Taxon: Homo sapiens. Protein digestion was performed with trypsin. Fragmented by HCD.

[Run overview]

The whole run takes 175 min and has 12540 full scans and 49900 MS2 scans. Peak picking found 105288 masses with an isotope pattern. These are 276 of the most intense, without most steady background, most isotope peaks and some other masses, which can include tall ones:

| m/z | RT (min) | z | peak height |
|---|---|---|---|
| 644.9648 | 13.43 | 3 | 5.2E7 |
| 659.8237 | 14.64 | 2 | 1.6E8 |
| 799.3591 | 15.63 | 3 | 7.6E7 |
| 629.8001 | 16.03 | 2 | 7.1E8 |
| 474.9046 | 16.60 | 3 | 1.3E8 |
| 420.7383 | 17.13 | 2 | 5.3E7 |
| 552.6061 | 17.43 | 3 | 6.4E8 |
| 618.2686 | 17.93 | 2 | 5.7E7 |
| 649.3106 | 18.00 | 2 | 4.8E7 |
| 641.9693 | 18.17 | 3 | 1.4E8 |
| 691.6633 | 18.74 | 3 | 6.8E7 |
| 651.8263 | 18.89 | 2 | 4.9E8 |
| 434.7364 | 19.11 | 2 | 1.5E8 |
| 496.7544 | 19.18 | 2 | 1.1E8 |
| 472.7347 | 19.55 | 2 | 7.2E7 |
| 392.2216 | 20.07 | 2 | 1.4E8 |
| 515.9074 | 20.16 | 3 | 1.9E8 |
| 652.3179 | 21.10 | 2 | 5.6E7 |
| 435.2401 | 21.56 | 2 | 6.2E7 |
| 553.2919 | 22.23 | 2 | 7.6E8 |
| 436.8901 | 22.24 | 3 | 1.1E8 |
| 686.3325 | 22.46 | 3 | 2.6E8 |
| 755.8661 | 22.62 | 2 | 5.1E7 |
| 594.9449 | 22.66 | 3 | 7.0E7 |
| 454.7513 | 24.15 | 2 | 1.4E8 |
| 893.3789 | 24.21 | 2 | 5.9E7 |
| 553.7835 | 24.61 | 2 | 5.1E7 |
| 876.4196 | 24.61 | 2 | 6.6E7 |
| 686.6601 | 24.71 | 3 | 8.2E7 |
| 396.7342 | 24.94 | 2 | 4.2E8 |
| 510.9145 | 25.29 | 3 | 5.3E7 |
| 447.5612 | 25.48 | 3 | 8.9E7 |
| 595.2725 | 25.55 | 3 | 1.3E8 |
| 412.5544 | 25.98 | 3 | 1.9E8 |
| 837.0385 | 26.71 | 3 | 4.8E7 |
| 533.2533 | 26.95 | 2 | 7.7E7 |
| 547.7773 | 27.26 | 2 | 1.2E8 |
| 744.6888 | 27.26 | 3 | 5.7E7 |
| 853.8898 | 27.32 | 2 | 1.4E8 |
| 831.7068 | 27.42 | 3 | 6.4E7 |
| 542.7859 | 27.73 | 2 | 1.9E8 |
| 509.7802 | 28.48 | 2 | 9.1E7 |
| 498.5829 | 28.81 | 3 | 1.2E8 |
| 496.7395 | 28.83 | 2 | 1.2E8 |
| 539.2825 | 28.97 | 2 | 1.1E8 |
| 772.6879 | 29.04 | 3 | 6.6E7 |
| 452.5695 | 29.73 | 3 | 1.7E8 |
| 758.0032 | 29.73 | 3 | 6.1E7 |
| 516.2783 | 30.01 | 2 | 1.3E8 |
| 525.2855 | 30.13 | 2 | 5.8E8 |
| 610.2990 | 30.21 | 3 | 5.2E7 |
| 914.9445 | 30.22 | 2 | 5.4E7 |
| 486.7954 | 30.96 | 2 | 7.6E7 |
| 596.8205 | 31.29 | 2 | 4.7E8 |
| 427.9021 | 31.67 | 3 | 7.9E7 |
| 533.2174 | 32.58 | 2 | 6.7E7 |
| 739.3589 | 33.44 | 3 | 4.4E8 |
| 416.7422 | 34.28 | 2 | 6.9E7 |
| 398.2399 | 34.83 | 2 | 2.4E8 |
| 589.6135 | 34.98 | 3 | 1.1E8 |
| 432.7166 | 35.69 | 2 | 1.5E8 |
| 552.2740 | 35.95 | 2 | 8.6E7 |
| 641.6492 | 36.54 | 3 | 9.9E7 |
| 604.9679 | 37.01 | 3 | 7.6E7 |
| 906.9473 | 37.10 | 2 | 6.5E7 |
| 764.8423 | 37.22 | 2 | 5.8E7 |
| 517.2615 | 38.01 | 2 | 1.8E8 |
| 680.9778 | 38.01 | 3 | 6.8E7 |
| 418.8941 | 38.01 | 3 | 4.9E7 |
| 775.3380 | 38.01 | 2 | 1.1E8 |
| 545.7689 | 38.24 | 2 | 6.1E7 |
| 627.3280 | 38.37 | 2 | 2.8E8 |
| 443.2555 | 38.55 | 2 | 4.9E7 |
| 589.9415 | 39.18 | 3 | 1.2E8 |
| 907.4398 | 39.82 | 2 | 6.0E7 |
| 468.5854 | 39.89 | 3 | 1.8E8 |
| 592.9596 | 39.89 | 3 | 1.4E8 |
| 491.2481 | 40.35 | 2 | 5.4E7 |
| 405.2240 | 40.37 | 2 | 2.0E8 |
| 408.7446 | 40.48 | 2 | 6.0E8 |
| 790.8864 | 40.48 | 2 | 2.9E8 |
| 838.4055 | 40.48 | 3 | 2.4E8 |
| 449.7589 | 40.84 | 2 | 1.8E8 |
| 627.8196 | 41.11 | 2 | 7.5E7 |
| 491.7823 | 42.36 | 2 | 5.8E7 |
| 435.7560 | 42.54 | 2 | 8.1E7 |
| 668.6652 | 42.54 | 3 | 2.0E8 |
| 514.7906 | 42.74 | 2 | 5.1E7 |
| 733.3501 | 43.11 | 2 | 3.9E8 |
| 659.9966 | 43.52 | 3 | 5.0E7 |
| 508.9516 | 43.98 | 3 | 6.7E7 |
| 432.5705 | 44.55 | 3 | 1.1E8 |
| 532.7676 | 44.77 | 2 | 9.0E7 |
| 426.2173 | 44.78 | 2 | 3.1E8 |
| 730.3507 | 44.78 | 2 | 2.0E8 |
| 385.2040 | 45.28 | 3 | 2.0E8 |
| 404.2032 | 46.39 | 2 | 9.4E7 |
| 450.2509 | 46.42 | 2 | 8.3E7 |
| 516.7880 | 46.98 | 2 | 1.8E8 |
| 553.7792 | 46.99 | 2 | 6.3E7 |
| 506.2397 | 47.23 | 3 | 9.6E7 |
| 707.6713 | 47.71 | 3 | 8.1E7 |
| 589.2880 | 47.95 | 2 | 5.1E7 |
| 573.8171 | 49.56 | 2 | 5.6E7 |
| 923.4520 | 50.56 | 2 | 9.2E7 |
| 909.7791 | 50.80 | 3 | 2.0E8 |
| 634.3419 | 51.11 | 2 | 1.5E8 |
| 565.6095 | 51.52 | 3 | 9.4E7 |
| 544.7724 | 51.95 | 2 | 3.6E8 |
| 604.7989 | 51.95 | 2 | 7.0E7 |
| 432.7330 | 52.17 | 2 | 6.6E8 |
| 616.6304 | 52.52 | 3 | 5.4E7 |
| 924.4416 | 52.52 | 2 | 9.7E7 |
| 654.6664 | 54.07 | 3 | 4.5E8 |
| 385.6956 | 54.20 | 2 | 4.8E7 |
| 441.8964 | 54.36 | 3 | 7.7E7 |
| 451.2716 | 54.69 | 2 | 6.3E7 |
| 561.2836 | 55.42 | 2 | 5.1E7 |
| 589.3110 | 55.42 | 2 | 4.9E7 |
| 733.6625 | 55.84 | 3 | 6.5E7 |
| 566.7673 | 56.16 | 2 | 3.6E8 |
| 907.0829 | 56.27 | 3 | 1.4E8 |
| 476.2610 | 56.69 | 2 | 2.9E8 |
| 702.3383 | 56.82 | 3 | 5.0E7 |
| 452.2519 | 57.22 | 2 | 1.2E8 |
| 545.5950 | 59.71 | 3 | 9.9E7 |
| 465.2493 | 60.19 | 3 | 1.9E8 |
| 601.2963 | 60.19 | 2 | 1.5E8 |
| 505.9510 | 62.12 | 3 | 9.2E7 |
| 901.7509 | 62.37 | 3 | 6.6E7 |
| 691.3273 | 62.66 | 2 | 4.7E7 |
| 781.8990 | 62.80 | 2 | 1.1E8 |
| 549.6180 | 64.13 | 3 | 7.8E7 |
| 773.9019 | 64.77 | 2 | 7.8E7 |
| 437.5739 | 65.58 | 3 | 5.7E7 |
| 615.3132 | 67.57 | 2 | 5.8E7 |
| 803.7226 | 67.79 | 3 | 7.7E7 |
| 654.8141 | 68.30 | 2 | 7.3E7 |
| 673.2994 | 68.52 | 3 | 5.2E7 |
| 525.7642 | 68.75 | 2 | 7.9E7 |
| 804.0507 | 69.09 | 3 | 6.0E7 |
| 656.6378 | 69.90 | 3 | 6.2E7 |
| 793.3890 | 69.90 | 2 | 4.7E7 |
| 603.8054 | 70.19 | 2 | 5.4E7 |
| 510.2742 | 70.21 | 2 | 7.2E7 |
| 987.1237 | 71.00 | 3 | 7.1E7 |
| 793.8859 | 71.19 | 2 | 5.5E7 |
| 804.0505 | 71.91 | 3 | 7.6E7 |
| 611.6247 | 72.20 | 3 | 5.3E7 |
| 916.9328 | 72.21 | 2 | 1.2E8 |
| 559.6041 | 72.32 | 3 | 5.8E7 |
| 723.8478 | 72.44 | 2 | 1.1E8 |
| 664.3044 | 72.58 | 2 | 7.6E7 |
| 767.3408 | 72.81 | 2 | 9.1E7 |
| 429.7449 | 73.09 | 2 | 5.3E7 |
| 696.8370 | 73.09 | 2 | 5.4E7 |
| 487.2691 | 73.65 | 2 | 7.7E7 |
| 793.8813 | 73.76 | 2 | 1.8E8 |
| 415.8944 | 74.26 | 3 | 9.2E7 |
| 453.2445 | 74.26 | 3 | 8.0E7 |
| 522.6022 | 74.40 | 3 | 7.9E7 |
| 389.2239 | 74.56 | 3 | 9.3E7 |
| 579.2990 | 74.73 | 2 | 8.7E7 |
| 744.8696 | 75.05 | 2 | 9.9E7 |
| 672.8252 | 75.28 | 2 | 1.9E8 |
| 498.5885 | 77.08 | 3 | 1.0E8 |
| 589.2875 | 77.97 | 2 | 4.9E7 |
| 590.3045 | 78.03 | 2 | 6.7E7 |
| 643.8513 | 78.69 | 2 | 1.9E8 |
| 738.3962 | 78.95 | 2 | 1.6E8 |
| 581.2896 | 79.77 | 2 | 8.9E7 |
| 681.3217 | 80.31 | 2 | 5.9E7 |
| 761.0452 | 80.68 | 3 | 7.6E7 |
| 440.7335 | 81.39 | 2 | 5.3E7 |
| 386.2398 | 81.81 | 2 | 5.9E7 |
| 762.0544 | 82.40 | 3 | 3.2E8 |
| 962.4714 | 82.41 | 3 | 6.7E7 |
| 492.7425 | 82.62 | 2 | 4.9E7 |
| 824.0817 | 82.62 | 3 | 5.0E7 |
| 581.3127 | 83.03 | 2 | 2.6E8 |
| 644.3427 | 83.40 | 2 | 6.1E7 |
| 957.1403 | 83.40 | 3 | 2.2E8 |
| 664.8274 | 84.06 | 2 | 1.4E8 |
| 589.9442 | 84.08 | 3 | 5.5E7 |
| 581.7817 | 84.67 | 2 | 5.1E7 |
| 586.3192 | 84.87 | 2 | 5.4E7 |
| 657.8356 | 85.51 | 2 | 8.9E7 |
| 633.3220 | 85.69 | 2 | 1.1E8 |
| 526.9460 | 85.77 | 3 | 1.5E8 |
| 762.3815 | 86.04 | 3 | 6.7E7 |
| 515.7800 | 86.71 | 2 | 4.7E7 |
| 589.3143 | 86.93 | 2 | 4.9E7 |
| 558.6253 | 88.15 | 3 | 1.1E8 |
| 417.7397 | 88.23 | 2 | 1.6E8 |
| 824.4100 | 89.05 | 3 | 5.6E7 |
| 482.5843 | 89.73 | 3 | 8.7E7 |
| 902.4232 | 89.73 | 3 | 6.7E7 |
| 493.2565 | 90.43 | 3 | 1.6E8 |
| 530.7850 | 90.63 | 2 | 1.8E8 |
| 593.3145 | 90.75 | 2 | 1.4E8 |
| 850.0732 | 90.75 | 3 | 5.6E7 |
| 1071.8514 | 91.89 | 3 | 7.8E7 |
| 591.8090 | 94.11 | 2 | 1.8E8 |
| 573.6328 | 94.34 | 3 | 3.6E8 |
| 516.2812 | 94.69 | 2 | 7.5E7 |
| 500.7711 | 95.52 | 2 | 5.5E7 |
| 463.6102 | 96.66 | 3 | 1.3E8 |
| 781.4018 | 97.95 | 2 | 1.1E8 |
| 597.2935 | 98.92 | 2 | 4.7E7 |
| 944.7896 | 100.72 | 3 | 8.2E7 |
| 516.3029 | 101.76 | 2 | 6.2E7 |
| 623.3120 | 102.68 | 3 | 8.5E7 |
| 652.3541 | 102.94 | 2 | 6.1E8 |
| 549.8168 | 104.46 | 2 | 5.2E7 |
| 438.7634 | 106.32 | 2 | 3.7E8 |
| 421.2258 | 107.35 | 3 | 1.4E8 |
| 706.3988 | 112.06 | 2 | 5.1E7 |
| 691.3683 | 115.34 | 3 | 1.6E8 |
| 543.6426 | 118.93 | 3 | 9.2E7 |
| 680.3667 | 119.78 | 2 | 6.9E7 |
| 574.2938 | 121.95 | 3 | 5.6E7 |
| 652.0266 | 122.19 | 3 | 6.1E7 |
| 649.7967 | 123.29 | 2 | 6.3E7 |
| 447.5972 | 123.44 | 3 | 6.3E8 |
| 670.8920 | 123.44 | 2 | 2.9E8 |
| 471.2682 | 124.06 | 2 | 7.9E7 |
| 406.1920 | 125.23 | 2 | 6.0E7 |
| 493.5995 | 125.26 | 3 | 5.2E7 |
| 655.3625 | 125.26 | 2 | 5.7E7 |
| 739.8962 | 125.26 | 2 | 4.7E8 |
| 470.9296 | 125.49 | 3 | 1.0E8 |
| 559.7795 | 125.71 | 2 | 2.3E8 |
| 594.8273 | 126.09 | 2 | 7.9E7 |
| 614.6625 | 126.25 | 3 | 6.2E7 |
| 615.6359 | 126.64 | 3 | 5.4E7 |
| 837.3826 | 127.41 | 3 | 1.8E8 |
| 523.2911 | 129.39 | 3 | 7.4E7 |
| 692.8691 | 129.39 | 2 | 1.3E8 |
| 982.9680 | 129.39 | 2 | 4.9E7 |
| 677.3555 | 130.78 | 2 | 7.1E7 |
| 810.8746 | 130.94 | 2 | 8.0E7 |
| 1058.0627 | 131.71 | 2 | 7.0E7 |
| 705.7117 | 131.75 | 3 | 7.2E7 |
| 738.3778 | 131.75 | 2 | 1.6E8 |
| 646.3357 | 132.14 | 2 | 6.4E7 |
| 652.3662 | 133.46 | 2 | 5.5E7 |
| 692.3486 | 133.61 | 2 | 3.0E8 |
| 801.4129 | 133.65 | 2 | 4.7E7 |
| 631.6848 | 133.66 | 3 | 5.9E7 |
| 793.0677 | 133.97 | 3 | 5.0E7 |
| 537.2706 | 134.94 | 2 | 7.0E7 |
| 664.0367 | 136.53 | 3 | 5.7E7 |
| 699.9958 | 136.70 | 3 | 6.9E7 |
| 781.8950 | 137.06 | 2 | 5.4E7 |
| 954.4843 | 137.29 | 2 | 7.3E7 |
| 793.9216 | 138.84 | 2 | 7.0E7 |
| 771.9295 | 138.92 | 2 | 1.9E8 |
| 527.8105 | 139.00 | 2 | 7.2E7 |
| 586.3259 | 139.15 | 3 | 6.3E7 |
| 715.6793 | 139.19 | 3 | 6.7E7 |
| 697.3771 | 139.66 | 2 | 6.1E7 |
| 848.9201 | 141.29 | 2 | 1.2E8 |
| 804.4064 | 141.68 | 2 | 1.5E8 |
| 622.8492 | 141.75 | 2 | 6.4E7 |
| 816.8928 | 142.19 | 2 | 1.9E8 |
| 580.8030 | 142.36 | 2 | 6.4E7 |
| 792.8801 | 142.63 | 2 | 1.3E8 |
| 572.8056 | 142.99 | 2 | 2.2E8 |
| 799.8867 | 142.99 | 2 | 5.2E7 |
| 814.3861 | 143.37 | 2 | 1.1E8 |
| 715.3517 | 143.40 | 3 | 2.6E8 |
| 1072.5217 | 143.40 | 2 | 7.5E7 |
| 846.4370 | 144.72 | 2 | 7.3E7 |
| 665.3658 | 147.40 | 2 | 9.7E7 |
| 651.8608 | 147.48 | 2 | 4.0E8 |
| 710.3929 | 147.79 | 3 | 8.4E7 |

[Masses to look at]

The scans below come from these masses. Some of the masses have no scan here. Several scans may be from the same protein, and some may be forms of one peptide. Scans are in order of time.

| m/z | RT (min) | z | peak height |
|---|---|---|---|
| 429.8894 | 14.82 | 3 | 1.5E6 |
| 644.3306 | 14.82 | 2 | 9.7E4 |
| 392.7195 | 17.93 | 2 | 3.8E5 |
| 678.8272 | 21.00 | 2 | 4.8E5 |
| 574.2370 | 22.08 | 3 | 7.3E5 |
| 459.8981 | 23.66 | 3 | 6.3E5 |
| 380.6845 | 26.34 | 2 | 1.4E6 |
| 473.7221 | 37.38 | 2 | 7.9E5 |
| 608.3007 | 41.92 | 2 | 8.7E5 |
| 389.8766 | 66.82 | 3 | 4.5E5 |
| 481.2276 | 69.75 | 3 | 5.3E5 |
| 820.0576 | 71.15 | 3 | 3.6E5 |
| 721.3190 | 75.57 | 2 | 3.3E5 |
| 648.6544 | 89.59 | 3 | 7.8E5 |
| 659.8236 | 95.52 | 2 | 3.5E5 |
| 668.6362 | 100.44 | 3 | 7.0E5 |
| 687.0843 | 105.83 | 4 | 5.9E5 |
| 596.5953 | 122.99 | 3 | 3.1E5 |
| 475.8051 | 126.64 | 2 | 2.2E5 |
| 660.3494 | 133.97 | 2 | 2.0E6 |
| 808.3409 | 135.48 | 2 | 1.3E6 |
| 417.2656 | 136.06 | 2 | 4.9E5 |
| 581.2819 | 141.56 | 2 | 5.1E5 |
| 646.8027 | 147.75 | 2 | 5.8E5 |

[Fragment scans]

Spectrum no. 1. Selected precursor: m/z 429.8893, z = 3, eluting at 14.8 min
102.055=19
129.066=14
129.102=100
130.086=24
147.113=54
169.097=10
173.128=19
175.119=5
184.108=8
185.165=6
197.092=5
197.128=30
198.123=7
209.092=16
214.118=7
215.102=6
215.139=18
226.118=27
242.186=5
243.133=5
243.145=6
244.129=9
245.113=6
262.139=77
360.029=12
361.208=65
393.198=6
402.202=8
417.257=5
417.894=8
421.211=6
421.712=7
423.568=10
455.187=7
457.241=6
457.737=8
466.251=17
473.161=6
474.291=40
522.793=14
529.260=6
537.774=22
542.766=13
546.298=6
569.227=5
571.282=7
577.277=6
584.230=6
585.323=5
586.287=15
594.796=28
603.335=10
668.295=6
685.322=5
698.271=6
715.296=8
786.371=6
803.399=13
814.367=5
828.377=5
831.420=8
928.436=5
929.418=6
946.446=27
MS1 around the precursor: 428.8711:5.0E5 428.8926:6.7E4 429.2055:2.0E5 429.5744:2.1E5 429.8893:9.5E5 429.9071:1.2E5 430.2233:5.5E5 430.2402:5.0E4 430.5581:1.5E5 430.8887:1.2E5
Peptide candidates:
* VNKDNNEIVDK, confident
Protein: Active breakpoint cluster region-related protein (ABR, Q12979)
What each peak is: 102.055 imm E | 129.102 y1-H2O+ | 130.086 y1-NH3+ | 147.113 y1+ | 197.092 b2-NH3+ | 214.118 b2+ | 215.102 int(VD) | 215.139 int(EI-CO) | 243.133 int(EI) | 243.145 int(NK) | 244.129 y2-H2O+ | 245.113 y2-NH3+ | 262.139 y2+ | 361.208 y3+ | 457.241 b4+ | 473.161 int(DNNE) | 474.291 y4+ | 529.260 y9-NH3++ | 537.774 y9++ | 571.282 b5+ | 585.323 y5-H2O+ | 586.287 y10-NH3++ | 594.796 y10++ | 603.335 y5+ | 668.295 b6-NH3+ | 685.322 b6+ | 786.371 a7+ | 814.367 b7+ | 831.420 y7+ | 928.436 y8-H2O+ | 929.418 y8-NH3+ | 946.446 y8+

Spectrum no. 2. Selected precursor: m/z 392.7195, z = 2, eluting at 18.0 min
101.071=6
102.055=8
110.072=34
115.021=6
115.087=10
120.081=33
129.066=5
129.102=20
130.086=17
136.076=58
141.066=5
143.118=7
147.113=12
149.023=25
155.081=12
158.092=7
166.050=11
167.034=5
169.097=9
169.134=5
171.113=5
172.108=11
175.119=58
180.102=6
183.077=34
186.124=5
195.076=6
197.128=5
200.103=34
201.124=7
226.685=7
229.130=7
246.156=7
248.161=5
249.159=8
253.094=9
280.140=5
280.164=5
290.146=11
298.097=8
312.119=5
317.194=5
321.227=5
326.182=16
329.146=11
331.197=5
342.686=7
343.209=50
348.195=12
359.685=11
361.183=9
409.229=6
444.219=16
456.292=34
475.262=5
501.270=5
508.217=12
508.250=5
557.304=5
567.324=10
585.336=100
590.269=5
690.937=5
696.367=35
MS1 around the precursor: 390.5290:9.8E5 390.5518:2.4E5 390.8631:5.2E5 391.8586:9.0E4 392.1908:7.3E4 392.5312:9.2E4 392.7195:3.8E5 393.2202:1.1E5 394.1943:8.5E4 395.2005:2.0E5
Peptide candidates:
* AQELPAR, confident
Protein: Rho GTPase-activating protein 39 (ARHGAP39, Q9C0H5)
What each peak is: 101.071 imm Q | 102.055 imm E | 158.092 y1-NH3+ | 169.097 int(PA) | 172.108 a2+ | 175.119 y1+ | 183.077 b2-NH3+ | 200.103 b2+ | 229.130 y2-NH3+ | 246.156 y2+ | 312.119 b3-NH3+ | 326.182 y3-NH3+ | 329.146 b3+ | 343.209 y3+ | 348.195 y6-H2O++ | 456.292 y4+ | 567.324 y5-H2O+ | 585.336 y5+ | 696.367 y6-NH3+

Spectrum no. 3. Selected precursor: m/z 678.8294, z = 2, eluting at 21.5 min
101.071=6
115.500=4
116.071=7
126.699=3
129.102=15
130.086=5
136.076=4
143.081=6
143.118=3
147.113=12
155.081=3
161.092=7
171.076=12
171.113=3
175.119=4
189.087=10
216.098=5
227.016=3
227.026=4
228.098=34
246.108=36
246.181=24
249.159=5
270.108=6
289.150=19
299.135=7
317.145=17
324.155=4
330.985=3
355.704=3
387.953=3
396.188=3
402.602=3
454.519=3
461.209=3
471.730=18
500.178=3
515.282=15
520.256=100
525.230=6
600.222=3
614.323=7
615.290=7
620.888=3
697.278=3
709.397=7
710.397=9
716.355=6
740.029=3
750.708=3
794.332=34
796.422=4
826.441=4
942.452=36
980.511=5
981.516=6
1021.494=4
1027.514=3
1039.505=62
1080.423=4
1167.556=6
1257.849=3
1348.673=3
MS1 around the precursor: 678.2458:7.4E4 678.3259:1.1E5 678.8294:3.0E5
Peptide candidates: none found

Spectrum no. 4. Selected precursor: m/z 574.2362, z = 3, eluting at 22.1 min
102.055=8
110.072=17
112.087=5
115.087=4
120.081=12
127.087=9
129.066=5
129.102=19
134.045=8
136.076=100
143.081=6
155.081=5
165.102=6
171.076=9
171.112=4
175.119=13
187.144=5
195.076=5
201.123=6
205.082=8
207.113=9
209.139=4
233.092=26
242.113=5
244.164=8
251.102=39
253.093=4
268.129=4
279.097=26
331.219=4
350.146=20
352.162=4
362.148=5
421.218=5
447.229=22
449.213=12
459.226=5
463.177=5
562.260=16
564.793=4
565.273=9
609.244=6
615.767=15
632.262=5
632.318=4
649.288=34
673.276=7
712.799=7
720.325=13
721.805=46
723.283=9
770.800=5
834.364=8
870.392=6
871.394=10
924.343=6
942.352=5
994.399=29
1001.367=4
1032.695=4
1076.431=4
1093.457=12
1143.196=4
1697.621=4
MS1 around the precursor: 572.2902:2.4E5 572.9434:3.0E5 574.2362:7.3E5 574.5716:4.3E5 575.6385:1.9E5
Peptide candidates:
* YDPDHVC[Carbamidomethyl]NASDNTGR, confident
Protein: Protein adenylyltransferase SelO, mitochondrial (SELENOO, Q9BVL4)
What each peak is: 110.072 imm H | 112.087 imm R-NH3 | 136.076 imm Y | 175.119 y1+ | 251.102 a2+ | 253.093 int(DH) | 279.097 b2+ | 350.146 int(PDH) | 352.162 int(DHV) | 447.229 y4+ | 449.213 int(PDHV) | 562.260 y5+ | 609.244 int(PDHVC[Carbamidomethyl]) | 615.767 y11++ | 632.262 y6-NH3+ | 649.288 y6+ | 673.276 y12++ | 712.799 y13-H2O++ | 720.325 y7+ | 721.805 y13++ | 723.283 int(PDHVC[Carbamidomethyl]N) | 770.800 y14-NH3++ | 834.364 y8+ | 994.399 y9+ | 1001.367 b8+ | 1076.431 y10-NH3+ | 1093.457 y10+

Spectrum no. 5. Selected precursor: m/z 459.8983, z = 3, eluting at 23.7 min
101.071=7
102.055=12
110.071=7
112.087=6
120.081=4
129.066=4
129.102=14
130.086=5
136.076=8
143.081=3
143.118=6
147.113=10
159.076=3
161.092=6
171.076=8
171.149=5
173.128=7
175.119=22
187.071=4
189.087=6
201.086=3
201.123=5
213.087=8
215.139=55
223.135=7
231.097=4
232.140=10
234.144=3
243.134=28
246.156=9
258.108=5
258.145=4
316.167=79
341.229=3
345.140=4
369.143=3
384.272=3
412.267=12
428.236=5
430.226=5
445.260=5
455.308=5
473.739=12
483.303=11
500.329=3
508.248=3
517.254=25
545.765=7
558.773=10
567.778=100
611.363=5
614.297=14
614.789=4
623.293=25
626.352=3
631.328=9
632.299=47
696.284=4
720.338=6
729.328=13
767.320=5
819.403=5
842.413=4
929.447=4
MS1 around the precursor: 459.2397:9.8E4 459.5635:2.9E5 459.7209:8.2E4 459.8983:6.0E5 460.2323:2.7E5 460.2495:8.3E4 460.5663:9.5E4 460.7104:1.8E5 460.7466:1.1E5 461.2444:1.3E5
Peptide candidates:
* RLAAAQADMESSK, fairly confident
* IETSSLDGENRR with an M+1 precursor, doubtful
Different peptides fit this precursor.
Protein: Guanylate kinase (GUK1, Q16774)
What each peak is, taking the likeliest candidate: 101.071 imm Q | 102.055 imm E | 112.087 imm R-NH3 | 129.102 y1-H2O+ | 130.086 y1-NH3+ | 147.113 y1+ | 161.092 y3++ | 234.144 y2+ | 341.229 b3+ | 384.272 a4+ | 412.267 b4+ | 455.308 a5+ | 483.303 b5+ | 611.363 b6+ | 696.284 y6+ | 767.320 y7+

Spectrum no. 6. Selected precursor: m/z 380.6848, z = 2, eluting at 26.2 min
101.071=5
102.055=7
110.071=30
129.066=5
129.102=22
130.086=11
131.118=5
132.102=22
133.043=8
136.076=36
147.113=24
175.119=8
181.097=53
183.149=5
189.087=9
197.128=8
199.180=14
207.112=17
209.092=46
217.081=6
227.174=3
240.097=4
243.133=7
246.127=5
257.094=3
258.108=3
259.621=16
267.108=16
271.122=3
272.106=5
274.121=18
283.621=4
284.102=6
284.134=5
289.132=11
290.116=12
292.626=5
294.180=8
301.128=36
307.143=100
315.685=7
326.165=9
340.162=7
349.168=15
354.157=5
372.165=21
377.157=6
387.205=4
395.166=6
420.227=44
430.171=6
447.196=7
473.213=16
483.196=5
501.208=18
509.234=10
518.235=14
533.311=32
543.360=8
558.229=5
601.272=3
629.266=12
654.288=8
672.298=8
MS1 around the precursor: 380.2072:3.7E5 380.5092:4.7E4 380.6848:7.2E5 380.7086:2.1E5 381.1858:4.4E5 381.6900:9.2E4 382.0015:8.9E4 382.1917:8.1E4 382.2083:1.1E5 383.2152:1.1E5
Peptide candidates: no reliable match

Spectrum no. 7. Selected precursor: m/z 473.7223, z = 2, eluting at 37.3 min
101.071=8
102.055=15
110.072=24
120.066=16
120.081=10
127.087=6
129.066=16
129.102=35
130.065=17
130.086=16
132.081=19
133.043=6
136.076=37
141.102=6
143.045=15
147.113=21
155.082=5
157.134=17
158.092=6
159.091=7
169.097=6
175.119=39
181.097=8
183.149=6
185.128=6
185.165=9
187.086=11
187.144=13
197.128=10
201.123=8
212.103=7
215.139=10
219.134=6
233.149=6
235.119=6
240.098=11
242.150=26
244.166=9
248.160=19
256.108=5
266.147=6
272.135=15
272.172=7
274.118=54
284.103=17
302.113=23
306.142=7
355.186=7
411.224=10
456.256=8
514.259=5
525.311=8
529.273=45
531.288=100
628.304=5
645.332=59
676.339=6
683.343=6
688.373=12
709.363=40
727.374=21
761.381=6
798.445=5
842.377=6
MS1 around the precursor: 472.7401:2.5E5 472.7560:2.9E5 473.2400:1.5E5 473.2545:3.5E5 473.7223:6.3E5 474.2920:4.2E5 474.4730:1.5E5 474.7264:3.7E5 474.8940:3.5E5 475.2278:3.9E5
Peptide candidates:
* DWNPSTAR, fairly confident
Protein: WD repeat-containing protein 47 (WDR47, O94967)
What each peak is: 158.092 y1-NH3+ | 159.091 imm W | 175.119 y1+ | 266.147 y5++ | 274.118 a2+ | 284.103 b2-H2O+ | 302.113 b2+ | 514.259 y5-NH3+ | 531.288 y5+ | 628.304 y6-NH3+ | 645.332 y6+

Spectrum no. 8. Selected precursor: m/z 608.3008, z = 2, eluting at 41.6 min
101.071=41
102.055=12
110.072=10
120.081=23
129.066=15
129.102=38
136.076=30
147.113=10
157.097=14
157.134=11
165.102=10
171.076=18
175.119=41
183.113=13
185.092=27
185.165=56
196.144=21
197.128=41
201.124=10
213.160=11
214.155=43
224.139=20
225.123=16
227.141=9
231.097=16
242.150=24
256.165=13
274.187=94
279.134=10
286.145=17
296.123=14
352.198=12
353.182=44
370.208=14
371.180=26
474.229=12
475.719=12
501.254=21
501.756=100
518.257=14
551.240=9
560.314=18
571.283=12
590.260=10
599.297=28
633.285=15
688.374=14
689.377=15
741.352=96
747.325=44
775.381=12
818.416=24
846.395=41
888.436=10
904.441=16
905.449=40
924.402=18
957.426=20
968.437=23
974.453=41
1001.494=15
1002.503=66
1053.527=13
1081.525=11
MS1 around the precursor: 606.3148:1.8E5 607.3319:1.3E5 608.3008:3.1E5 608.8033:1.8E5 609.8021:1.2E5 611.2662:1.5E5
Peptide candidates:
* QIQVNDEDVR, confident
Protein: Ras-related protein Rab-23 (RAB23, Q9ULC3)
What each peak is: 101.071 a1+ | 102.055 imm E | 175.119 y1+ | 214.155 a2+ | 224.139 b2-H2O+ | 225.123 b2-NH3+ | 242.150 b2+ | 274.187 y2+ | 352.198 b3-H2O+ | 353.182 b3-NH3+ | 370.208 b3+ | 518.257 y4+ | 599.297 p-H2O++ | 633.285 y5+ | 747.325 y6+ | 846.395 y7+ | 924.402 b8-H2O+ | 957.426 y8-NH3+ | 974.453 y8+

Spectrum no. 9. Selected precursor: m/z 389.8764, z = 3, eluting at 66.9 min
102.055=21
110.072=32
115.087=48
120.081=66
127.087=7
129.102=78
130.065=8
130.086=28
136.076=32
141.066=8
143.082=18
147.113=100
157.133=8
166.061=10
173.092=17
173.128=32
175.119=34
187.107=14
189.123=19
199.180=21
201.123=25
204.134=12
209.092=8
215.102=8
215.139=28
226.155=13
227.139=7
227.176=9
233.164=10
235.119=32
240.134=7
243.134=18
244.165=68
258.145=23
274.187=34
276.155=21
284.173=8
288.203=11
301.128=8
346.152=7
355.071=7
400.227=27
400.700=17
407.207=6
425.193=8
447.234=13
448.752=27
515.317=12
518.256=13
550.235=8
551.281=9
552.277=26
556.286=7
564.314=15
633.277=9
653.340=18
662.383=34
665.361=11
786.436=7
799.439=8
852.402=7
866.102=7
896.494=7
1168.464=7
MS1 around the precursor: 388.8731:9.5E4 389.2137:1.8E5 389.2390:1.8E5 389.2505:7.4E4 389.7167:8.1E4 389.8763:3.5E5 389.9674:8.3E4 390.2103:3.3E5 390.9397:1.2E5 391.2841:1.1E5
Peptide candidates:
* AAEPHFGTLPK, confident
Protein: Kinase suppressor of Ras 1 (KSR1, Q8IVT5)
What each peak is: 102.055 imm E | 110.072 imm H | 115.087 a2+ | 120.081 imm F | 129.102 y1-H2O+ | 130.086 y1-NH3+ | 143.082 b2+ | 147.113 y1+ | 226.155 y2-H2O+ | 227.139 y2-NH3+ | 244.165 y2+ | 400.227 y7++ | 448.752 y8++ | 515.317 y5+ | 653.340 int(PHFGTL) | 662.383 y6+ | 799.439 y7+ | 896.494 y8+

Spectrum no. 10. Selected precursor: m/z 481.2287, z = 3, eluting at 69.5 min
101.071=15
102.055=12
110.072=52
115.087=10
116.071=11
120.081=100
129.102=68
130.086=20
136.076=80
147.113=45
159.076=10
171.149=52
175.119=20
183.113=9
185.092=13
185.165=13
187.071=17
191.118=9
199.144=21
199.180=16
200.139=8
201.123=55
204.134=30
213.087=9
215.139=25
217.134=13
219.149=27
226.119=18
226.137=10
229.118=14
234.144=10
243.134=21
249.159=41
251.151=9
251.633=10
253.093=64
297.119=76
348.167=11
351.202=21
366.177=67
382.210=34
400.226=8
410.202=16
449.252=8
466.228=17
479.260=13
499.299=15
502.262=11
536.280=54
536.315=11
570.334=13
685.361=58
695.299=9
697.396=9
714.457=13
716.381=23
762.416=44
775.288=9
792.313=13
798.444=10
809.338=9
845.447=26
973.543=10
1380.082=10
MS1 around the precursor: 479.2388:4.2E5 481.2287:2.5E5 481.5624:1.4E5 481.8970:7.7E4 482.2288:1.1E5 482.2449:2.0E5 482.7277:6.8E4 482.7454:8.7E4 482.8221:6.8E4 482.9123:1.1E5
Peptide candidates:
* DHLIGPNDNDFGK, confident
Protein: Zinc finger CCCH domain-containing protein 7A (ZC3H7A, Q8IWR0)
What each peak is: 110.072 imm H | 120.081 imm F | 129.102 y1-H2O+ | 130.086 y1-NH3+ | 147.113 y1+ | 204.134 y2+ | 253.093 b2+ | 348.167 b3-H2O+ | 351.202 y3+ | 366.177 b3+ | 382.210 int(IGPN) | 466.228 y4+ | 479.260 b4+ | 536.280 b5+ | 695.299 y6+ | 792.313 y7-NH3+ | 809.338 y7+

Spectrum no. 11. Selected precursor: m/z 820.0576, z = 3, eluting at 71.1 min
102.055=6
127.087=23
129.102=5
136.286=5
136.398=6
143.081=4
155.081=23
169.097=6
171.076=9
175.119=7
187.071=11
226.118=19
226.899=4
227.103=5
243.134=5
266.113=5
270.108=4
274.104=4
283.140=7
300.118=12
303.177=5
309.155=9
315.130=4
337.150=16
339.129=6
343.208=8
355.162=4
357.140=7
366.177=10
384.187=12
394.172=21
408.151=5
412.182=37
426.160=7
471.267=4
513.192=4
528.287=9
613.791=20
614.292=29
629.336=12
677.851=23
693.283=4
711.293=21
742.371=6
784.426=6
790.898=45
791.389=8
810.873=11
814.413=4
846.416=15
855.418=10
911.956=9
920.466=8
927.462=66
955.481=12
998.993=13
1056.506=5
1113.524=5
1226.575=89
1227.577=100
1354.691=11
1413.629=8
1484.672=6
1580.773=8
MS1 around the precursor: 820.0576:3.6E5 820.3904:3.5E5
Peptide candidates:
* EGSTSSSLEPEPDTEKAQELPAR, confident
Protein: Rho GTPase-activating protein 39 (ARHGAP39, Q9C0H5)
What each peak is: 102.055 a1+ | 175.119 y1+ | 187.071 b2+ | 274.104 b3+ | 343.208 y3+ | 357.140 b4-H2O+ | 677.851 y12++ | 742.371 y13++ | 784.426 y7+ | 790.898 y14++ | 846.416 y15-H2O++ | 855.418 y15++ | 911.956 y16++ | 955.481 y17++ | 998.993 y18++ | 1354.691 y12+ | 1580.773 y14+

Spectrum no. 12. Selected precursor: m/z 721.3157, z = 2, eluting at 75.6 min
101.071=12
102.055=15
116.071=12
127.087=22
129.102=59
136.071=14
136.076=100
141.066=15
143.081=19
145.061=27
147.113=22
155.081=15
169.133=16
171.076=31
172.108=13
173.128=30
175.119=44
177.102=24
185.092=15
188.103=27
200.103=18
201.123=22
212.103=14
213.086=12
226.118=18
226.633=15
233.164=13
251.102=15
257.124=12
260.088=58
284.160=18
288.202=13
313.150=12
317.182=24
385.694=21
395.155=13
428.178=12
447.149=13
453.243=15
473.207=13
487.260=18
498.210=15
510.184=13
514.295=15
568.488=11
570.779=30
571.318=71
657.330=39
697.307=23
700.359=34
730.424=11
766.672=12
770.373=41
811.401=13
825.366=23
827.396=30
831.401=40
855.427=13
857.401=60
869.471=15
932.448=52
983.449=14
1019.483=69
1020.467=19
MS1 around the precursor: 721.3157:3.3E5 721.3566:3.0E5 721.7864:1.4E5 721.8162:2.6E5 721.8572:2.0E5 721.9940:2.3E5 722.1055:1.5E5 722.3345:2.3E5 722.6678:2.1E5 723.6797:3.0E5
Peptide candidates:
* SGDYSTMEGPELR, confident
Protein: Rho GTPase-activating protein 39 (ARHGAP39, Q9C0H5)
What each peak is: 102.055 imm E | 136.076 imm Y | 145.061 b2+ | 175.119 y1+ | 260.088 b3+ | 288.202 y2+ | 510.184 b5+ | 514.295 y4+ | 571.318 y5+ | 700.359 y6+ | 831.401 y7+ | 932.448 y8+ | 1019.483 y9+

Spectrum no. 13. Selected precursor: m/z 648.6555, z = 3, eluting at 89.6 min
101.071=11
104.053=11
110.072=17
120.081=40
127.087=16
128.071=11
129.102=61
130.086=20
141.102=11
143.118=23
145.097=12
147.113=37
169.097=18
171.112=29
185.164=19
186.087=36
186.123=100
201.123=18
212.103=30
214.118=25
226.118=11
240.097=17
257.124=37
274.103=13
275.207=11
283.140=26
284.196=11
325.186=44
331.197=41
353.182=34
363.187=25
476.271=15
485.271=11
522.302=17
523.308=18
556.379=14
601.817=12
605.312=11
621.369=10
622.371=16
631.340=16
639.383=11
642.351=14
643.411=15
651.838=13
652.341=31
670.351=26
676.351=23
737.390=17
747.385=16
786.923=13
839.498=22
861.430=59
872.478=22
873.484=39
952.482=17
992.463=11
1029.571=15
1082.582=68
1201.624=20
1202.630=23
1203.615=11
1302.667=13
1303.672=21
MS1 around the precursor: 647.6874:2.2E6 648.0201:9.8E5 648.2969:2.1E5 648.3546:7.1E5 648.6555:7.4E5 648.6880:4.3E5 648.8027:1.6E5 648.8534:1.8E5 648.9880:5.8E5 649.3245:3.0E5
Peptide candidates:
* ANKQDLPNAMNAAEITDK, confident
Protein: ADP-ribosylation factor 1 (ARF1, P84077) (or a close relative)
What each peak is: 101.071 imm Q | 104.053 imm M | 129.102 y1-H2O+ | 130.086 y1-NH3+ | 147.113 y1+ | 186.087 b2+ | 257.124 int(NAA) | 283.140 int(PNA) | 325.186 int(LPN) | 363.187 y3+ | 476.271 y4+ | 485.271 int(KQDL) | 605.312 y5+ | 652.341 b6-H2O+ | 670.351 b6+ | 676.351 y6+ | 747.385 y7+ | 861.430 y8+ | 952.482 b9+ | 992.463 y9+

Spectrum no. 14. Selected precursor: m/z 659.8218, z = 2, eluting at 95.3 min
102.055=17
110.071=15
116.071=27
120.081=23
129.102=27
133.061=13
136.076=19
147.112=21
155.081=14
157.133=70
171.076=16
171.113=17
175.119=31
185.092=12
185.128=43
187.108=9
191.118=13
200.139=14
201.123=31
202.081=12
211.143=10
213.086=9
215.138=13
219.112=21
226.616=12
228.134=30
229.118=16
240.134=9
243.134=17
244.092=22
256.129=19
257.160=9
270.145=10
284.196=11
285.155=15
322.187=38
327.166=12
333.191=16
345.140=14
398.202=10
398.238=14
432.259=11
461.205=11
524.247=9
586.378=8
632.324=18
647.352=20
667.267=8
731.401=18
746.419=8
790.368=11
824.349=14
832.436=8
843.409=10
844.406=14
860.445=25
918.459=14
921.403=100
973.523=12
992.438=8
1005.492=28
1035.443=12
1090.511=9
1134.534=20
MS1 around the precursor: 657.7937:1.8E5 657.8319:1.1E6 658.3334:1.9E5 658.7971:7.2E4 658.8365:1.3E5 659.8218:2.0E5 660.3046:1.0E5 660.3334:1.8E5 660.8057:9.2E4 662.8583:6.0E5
Peptide candidates:
* LGLNPNADSDFR, confident
Protein: Exportin-T (XPOT, O43592)
What each peak is: 120.081 imm F | 171.113 b2+ | 175.119 y1+ | 284.196 b3+ | 285.155 int(GLN) | 322.187 y2+ | 398.238 b4+ | 461.205 y8++ | 524.247 y4+ | 824.349 y7+ | 921.403 y8+ | 1035.443 y9+

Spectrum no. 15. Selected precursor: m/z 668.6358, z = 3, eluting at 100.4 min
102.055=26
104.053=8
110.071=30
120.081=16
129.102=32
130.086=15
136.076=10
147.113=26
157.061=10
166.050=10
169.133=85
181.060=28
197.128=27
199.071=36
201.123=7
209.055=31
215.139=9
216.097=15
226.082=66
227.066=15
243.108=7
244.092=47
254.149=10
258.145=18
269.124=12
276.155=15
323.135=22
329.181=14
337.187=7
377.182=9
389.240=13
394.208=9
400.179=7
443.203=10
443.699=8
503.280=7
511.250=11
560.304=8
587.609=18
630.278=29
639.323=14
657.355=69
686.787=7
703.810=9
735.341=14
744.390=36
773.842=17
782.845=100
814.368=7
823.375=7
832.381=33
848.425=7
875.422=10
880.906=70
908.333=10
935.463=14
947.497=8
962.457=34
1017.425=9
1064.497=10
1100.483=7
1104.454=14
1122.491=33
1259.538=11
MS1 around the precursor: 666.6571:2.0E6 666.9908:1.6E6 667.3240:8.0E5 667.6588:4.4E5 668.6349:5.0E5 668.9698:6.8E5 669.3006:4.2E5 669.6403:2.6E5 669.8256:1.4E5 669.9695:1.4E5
Peptide candidates:
* ENPVGTFHC[Carbamidomethyl]SMSPGNLEK, confident
Protein: Tyrosine-protein phosphatase non-receptor type 9 (PTPN9, P43378)
What each peak is: 102.055 a1+ | 104.053 imm M | 110.071 imm H | 120.081 imm F | 129.102 y1-H2O+ | 130.086 y1-NH3+ | 147.113 y1+ | 169.133 int(PV-CO) | 197.128 int(PV) | 216.097 a2+ | 226.082 b2-H2O+ | 227.066 b2-NH3+ | 244.092 b2+ | 254.149 int(PVG) | 258.145 y2-H2O+ | 269.124 int(PGN) | 276.155 y2+ | 323.135 b3-H2O+ | 329.181 y6++ | 389.240 y3+ | 443.203 int(GTFH) | 503.280 y4+ | 511.250 int(PGNLE) | 560.304 y5+ | 587.609 y16+++ | 630.278 y11++ | 639.323 int(PVGTFH) | 657.355 y6+ | 703.810 y12++ | 744.390 y7+ | 773.842 y14-H2O++ | 782.845 y14++ | 823.375 y15-H2O++ | 832.381 y15++ | 875.422 y8+ | 880.906 y16++ | 962.457 y9+ | 1122.491 y10+ | 1259.538 y11+

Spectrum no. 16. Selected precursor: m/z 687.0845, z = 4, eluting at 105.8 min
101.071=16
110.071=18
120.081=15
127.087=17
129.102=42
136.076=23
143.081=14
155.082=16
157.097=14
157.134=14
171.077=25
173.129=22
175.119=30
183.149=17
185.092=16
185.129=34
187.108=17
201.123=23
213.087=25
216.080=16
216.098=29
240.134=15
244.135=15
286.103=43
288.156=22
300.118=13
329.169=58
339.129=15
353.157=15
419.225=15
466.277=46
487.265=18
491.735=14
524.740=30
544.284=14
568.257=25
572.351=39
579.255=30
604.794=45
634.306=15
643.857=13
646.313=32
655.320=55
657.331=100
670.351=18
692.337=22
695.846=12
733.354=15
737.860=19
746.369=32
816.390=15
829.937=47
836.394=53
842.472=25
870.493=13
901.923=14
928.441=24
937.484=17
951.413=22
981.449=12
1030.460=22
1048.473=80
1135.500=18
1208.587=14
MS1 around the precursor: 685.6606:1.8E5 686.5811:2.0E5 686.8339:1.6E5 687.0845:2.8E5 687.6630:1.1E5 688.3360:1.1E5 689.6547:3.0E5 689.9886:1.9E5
Peptide candidates: unknown

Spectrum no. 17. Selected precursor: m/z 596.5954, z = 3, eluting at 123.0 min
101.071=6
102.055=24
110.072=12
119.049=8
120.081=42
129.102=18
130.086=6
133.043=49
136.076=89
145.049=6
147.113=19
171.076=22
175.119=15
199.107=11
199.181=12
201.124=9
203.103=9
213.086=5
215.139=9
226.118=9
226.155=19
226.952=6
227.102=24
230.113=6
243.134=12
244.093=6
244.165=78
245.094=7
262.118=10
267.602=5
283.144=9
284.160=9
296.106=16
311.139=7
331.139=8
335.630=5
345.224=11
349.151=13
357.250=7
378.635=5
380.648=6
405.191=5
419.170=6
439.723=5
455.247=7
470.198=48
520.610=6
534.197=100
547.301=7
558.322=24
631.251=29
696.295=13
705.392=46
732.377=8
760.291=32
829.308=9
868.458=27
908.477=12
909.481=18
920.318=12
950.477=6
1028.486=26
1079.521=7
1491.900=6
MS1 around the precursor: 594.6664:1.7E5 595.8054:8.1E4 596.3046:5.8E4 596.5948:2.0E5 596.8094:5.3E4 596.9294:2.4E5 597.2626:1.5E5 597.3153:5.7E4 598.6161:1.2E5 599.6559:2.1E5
Peptide candidates:
* RM[Oxidation]DDPEC[Carbamidomethyl]YFNSLPK, confident
Protein: Kynurenine--oxoglutarate transaminase 3 (KYAT3, Q6YP21)
What each peak is: 102.055 imm E | 120.081 imm F | 129.102 y1-H2O+ | 130.086 y1-NH3+ | 133.043 imm C(cam) | 136.076 imm Y | 147.113 y1+ | 199.107 int(PE-CO) | 201.124 int(SL) | 213.086 int(DP) | 226.155 y2-H2O+ | 227.102 int(PE) | 244.165 y2+ | 262.118 int(FN) | 267.602 b4++ | 283.144 int(YF-CO) | 311.139 int(YF) | 331.139 int(FNS-H2O) | 349.151 int(FNS) | 357.250 y3+ | 380.648 b6++ | 419.170 b3+ | 470.198 b4-CH4SO+ | 534.197 b4+ | 558.322 y5+ | 631.251 b5+ | 696.295 b6-CH4SO+ | 705.392 y6+ | 760.291 b6+ | 868.458 y7+ | 920.318 b7+ | 1028.486 y8+

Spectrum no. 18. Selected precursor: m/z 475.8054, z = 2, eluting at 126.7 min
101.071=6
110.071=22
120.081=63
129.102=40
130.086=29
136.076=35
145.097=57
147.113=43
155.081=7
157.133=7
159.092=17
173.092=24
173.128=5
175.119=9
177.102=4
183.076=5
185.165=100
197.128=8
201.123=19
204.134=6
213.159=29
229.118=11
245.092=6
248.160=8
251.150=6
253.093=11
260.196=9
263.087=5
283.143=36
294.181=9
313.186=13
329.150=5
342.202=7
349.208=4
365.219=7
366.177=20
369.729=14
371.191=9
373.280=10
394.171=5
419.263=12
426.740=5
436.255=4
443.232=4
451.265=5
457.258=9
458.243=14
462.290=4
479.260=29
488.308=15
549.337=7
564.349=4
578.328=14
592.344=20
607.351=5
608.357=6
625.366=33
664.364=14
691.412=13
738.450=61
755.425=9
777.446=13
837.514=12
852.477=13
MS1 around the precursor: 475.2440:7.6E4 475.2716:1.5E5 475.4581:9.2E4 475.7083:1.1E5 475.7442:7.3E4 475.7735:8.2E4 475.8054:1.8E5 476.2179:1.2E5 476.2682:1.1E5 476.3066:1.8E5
Peptide candidates:
* LVLHDLLK, confident
Protein: Active breakpoint cluster region-related protein (ABR, Q12979) (or a close relative)
What each peak is: 110.071 imm H | 129.102 y1-H2O+ | 130.086 y1-NH3+ | 147.113 y1+ | 185.165 a2+ | 201.123 int(DL-CO) | 213.159 b2+ | 229.118 int(DL) | 251.150 int(LH) | 253.093 int(HD) | 260.196 y2+ | 313.186 y5++ | 342.202 int(DLL) | 366.177 int(LHD) | 369.729 y6++ | 373.280 y3+ | 419.263 y7++ | 479.260 int(LHDL) | 488.308 y4+ | 578.328 b5+ | 607.351 y5-H2O+ | 625.366 y5+ | 691.412 b6+ | 738.450 y6+ | 837.514 y7+

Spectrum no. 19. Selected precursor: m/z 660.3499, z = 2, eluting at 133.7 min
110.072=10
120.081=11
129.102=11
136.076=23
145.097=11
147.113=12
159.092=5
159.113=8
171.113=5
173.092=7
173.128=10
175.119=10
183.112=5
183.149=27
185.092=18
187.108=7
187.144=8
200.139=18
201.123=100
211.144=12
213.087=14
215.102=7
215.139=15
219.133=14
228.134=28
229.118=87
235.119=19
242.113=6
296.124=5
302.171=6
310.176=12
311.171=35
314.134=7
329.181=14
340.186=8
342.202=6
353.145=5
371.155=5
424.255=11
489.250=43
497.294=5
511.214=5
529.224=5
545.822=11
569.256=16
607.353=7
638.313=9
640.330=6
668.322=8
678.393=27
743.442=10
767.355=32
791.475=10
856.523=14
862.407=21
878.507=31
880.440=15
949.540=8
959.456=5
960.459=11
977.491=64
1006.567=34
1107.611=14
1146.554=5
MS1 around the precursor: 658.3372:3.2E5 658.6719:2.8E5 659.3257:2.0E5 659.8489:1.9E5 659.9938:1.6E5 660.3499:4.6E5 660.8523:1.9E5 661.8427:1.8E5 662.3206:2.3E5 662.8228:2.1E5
Peptide candidates:
* DPTGASIALFTAR, confident
Protein: Tyrosine-protein phosphatase non-receptor type 9 (PTPN9, P43378)
What each peak is: 120.081 imm F | 175.119 y1+ | 185.092 a2+ | 213.087 b2+ | 296.124 b3-H2O+ | 314.134 b3+ | 329.181 int(GASI) | 353.145 b4-H2O+ | 371.155 b4+ | 511.214 b6-H2O+ | 529.224 b6+ | 607.353 y5+ | 678.393 y6+ | 791.475 y7+ | 878.507 y8+ | 949.540 y9+ | 1006.567 y10+ | 1107.611 y11+

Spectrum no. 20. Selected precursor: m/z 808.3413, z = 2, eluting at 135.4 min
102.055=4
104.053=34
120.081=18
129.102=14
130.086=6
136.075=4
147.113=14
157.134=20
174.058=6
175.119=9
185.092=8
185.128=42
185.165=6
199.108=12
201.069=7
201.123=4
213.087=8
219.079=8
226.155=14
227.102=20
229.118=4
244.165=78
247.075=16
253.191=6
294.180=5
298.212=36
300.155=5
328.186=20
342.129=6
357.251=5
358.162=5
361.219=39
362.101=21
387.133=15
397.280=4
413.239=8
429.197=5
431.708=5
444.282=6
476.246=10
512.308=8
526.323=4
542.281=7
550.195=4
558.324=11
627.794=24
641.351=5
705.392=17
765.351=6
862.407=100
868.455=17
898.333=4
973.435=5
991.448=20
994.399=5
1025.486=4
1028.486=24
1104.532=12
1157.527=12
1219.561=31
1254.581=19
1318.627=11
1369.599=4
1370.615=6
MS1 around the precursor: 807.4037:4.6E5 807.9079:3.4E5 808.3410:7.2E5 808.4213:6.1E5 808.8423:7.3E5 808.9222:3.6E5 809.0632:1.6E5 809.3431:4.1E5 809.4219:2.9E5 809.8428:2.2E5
Compared with scan 17, this peptide measures about 172.10 Da lighter. Shared peaks include scan 17's y1+, y2+, y3+, y5+, y6+, y7+ and y8+. Moved by the same mass: scan 17's b3+ to 247.075 (b2+ here), b4+ to 362.101 (b3+ here).
Peptide candidates:
* MDDPEC[Carbamidomethyl]YFNSLPK, confident
Protein: Kynurenine--oxoglutarate transaminase 3 (KYAT3, Q6YP21)
What each peak is: 102.055 imm E | 104.053 imm M | 120.081 imm F | 129.102 y1-H2O+ | 130.086 y1-NH3+ | 136.075 imm Y | 147.113 y1+ | 219.079 a2+ | 226.155 y2-H2O+ | 244.165 y2+ | 247.075 b2+ | 342.129 int(DPE) | 357.251 y3+ | 362.101 b3+ | 387.133 int(PEC[Carbamidomethyl]) | 444.282 y4+ | 550.195 int(PEC[Carbamidomethyl]Y) | 558.324 y5+ | 627.794 y10++ | 705.392 y6+ | 868.455 y7+ | 1028.486 y8+ | 1157.527 y9+ | 1254.581 y10+ | 1369.599 y11+

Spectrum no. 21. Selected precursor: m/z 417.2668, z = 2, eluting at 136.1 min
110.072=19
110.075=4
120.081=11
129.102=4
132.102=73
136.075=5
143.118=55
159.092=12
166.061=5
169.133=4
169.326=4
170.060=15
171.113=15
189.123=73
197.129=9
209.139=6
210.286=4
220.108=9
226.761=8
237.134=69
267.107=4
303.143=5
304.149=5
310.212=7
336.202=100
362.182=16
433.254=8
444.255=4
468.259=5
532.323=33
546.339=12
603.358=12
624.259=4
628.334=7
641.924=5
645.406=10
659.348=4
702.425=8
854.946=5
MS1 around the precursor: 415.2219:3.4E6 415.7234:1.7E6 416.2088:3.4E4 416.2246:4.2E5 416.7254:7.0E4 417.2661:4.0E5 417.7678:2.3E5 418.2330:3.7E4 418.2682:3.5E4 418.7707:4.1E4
Peptide candidates:
* VHVPVLGL, confident
Protein: Iron-sulfur cluster transfer protein NUBPL (NUBPL, Q8TB37)
What each peak is: 110.072 imm H | 132.102 y1+ | 169.133 int(VP-CO) | 171.113 y2-H2O+ | 189.123 y2+ | 197.129 int(VP) | 209.139 a2+ | 237.134 b2+ | 310.212 int(PVL) | 336.202 b3+ | 433.254 b4+ | 532.323 b5+ | 645.406 b6+ | 702.425 b7+

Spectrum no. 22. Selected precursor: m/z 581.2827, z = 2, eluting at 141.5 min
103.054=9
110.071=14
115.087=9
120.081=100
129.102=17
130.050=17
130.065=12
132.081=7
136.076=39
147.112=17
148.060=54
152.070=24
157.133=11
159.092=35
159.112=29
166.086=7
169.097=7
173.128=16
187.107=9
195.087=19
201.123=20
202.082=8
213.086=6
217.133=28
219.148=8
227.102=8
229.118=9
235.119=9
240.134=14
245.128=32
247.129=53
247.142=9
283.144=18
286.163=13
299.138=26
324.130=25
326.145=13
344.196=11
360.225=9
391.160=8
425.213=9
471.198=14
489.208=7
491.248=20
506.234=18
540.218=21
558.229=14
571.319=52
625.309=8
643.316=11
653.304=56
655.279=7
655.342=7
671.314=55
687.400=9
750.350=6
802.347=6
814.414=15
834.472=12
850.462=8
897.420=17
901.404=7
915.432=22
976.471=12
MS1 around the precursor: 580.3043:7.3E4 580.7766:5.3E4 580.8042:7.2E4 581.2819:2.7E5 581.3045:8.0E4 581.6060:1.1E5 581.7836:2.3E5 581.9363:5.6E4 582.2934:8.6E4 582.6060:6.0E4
Peptide candidates:
* GHEFSIPFVE, confident
Protein: Tenascin-R (TNR, Q92752)
What each peak is: 110.071 imm H | 120.081 imm F | 130.050 y1-H2O+ | 148.060 y1+ | 173.128 int(SI-CO) | 195.087 b2+ | 201.123 int(SI) | 217.133 int(PF-CO) | 219.148 int(FV-CO) | 229.118 y2-H2O+ | 245.128 int(PF) | 247.129 y2+ | 247.142 int(FV) | 324.130 b3+ | 344.196 int(PFV) | 471.198 b4+ | 491.248 y4+ | 540.218 b5-H2O+ | 558.229 b5+ | 643.316 a6+ | 653.304 b6-H2O+ | 671.314 b6+ | 750.350 b7-H2O+ | 897.420 b8-H2O+ | 915.432 b8+

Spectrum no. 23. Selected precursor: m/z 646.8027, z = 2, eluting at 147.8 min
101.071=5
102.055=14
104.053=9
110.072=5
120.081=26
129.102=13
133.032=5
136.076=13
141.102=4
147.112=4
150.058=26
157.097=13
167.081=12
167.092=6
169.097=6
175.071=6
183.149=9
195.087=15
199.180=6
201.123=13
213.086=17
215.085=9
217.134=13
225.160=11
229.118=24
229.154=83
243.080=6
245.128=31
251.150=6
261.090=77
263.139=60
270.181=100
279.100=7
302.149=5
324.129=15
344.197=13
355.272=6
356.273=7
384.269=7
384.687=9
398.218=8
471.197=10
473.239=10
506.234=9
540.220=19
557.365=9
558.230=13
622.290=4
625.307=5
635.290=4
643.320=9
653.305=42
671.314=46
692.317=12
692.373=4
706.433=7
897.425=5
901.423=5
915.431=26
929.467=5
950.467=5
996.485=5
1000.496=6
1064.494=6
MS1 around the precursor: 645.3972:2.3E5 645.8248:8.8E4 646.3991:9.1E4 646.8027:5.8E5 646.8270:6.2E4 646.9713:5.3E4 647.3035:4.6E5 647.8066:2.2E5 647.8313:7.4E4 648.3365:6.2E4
Relative to scan 22, the neutral mass is about 131.04 Da heavier. The peaks in common include scan 22's b2+, b3+, b4+, b5+, b6+ and b8+. Shifted by that mass: that scan's y1+ to 279.100 (y2+ here), y4+ to 622.290 (y5+ here).
Peptide candidates:
* GHEFSIPFVEM, confident
Protein: Tenascin-R (TNR, Q92752)
What each peak is: 102.055 imm E | 104.053 imm M | 110.072 imm H | 120.081 imm F | 150.058 y1+ | 167.092 a2+ | 195.087 b2+ | 261.090 y2-H2O+ | 279.100 y2+ | 324.129 b3+ | 344.197 int(PFV) | 384.687 b7++ | 471.197 b4+ | 473.239 int(PFVE) | 540.220 b5-H2O+ | 558.230 b5+ | 622.290 y5+ | 643.320 a6+ | 653.305 b6-H2O+ | 671.314 b6+ | 897.425 b8-H2O+ | 915.431 b8+ | 996.485 b9-H2O+

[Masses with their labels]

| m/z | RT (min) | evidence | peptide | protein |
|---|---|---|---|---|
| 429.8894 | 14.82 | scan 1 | VNKDNNEIVDK | ABR |
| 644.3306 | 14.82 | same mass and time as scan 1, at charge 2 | VNKDNNEIVDK | ABR |
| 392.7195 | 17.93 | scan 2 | AQELPAR | ARHGAP39 |
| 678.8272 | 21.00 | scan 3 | unassigned | - |
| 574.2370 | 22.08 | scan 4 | YDPDHVC[Carbamidomethyl]NASDNTGR | SELENOO |
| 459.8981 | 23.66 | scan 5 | RLAAAQADMESSK | GUK1 |
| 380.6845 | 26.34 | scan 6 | unassigned | - |
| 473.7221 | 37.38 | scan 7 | DWNPSTAR | WDR47 |
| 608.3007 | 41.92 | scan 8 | QIQVNDEDVR | RAB23 |
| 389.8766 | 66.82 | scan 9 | AAEPHFGTLPK | KSR1 |
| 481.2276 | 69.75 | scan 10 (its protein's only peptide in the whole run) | DHLIGPNDNDFGK | ZC3H7A (rests on one peptide) |
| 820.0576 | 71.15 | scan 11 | EGSTSSSLEPEPDTEKAQELPAR | ARHGAP39 |
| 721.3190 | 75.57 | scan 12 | SGDYSTMEGPELR | ARHGAP39 |
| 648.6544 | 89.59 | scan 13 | ANKQDLPNAMNAAEITDK | ARF1 (or a close relative) |
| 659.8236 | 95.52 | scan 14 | LGLNPNADSDFR | XPOT |
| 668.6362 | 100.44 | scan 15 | ENPVGTFHC[Carbamidomethyl]SMSPGNLEK | PTPN9 |
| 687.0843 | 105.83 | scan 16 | unassigned | - |
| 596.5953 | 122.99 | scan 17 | RM[Oxidation]DDPEC[Carbamidomethyl]YFNSLPK | KYAT3 |
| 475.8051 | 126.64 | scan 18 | LVLHDLLK | ABR (or a close relative) |
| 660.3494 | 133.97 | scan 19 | DPTGASIALFTAR | PTPN9 |
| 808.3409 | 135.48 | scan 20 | MDDPEC[Carbamidomethyl]YFNSLPK | KYAT3 |
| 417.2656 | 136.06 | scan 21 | VHVPVLGL | NUBPL |
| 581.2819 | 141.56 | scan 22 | GHEFSIPFVE | TNR |
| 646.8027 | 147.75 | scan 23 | GHEFSIPFVEM | TNR |

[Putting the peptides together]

- Scans 1 and 18: 2 peptides of Active breakpoint cluster region-related protein (ABR, Q12979). These scans cover residues 248-255 and 579-589 of its 859 residues. 1 of the peptides could also come from a close relative.
- Scans 2, 11 and 12: 3 peptides of Rho GTPase-activating protein 39 (ARHGAP39, Q9C0H5). These scans cover residues 133-155 and 445-457 of its 1083 residues.
- Scans 15 and 19: 2 peptides of Tyrosine-protein phosphatase non-receptor type 9 (PTPN9, P43378). These scans cover residues 103-115 and 313-330 of its 593 residues.
- Scans 17 and 20: 2 peptides of Kynurenine--oxoglutarate transaminase 3 (KYAT3, Q6YP21). These scans cover residues 331-344 of its 454 residues.
- Scans 22 and 23: 2 peptides of Tenascin-R (TNR, Q92752). These scans cover residues 1328-1338 of its 1358 residues.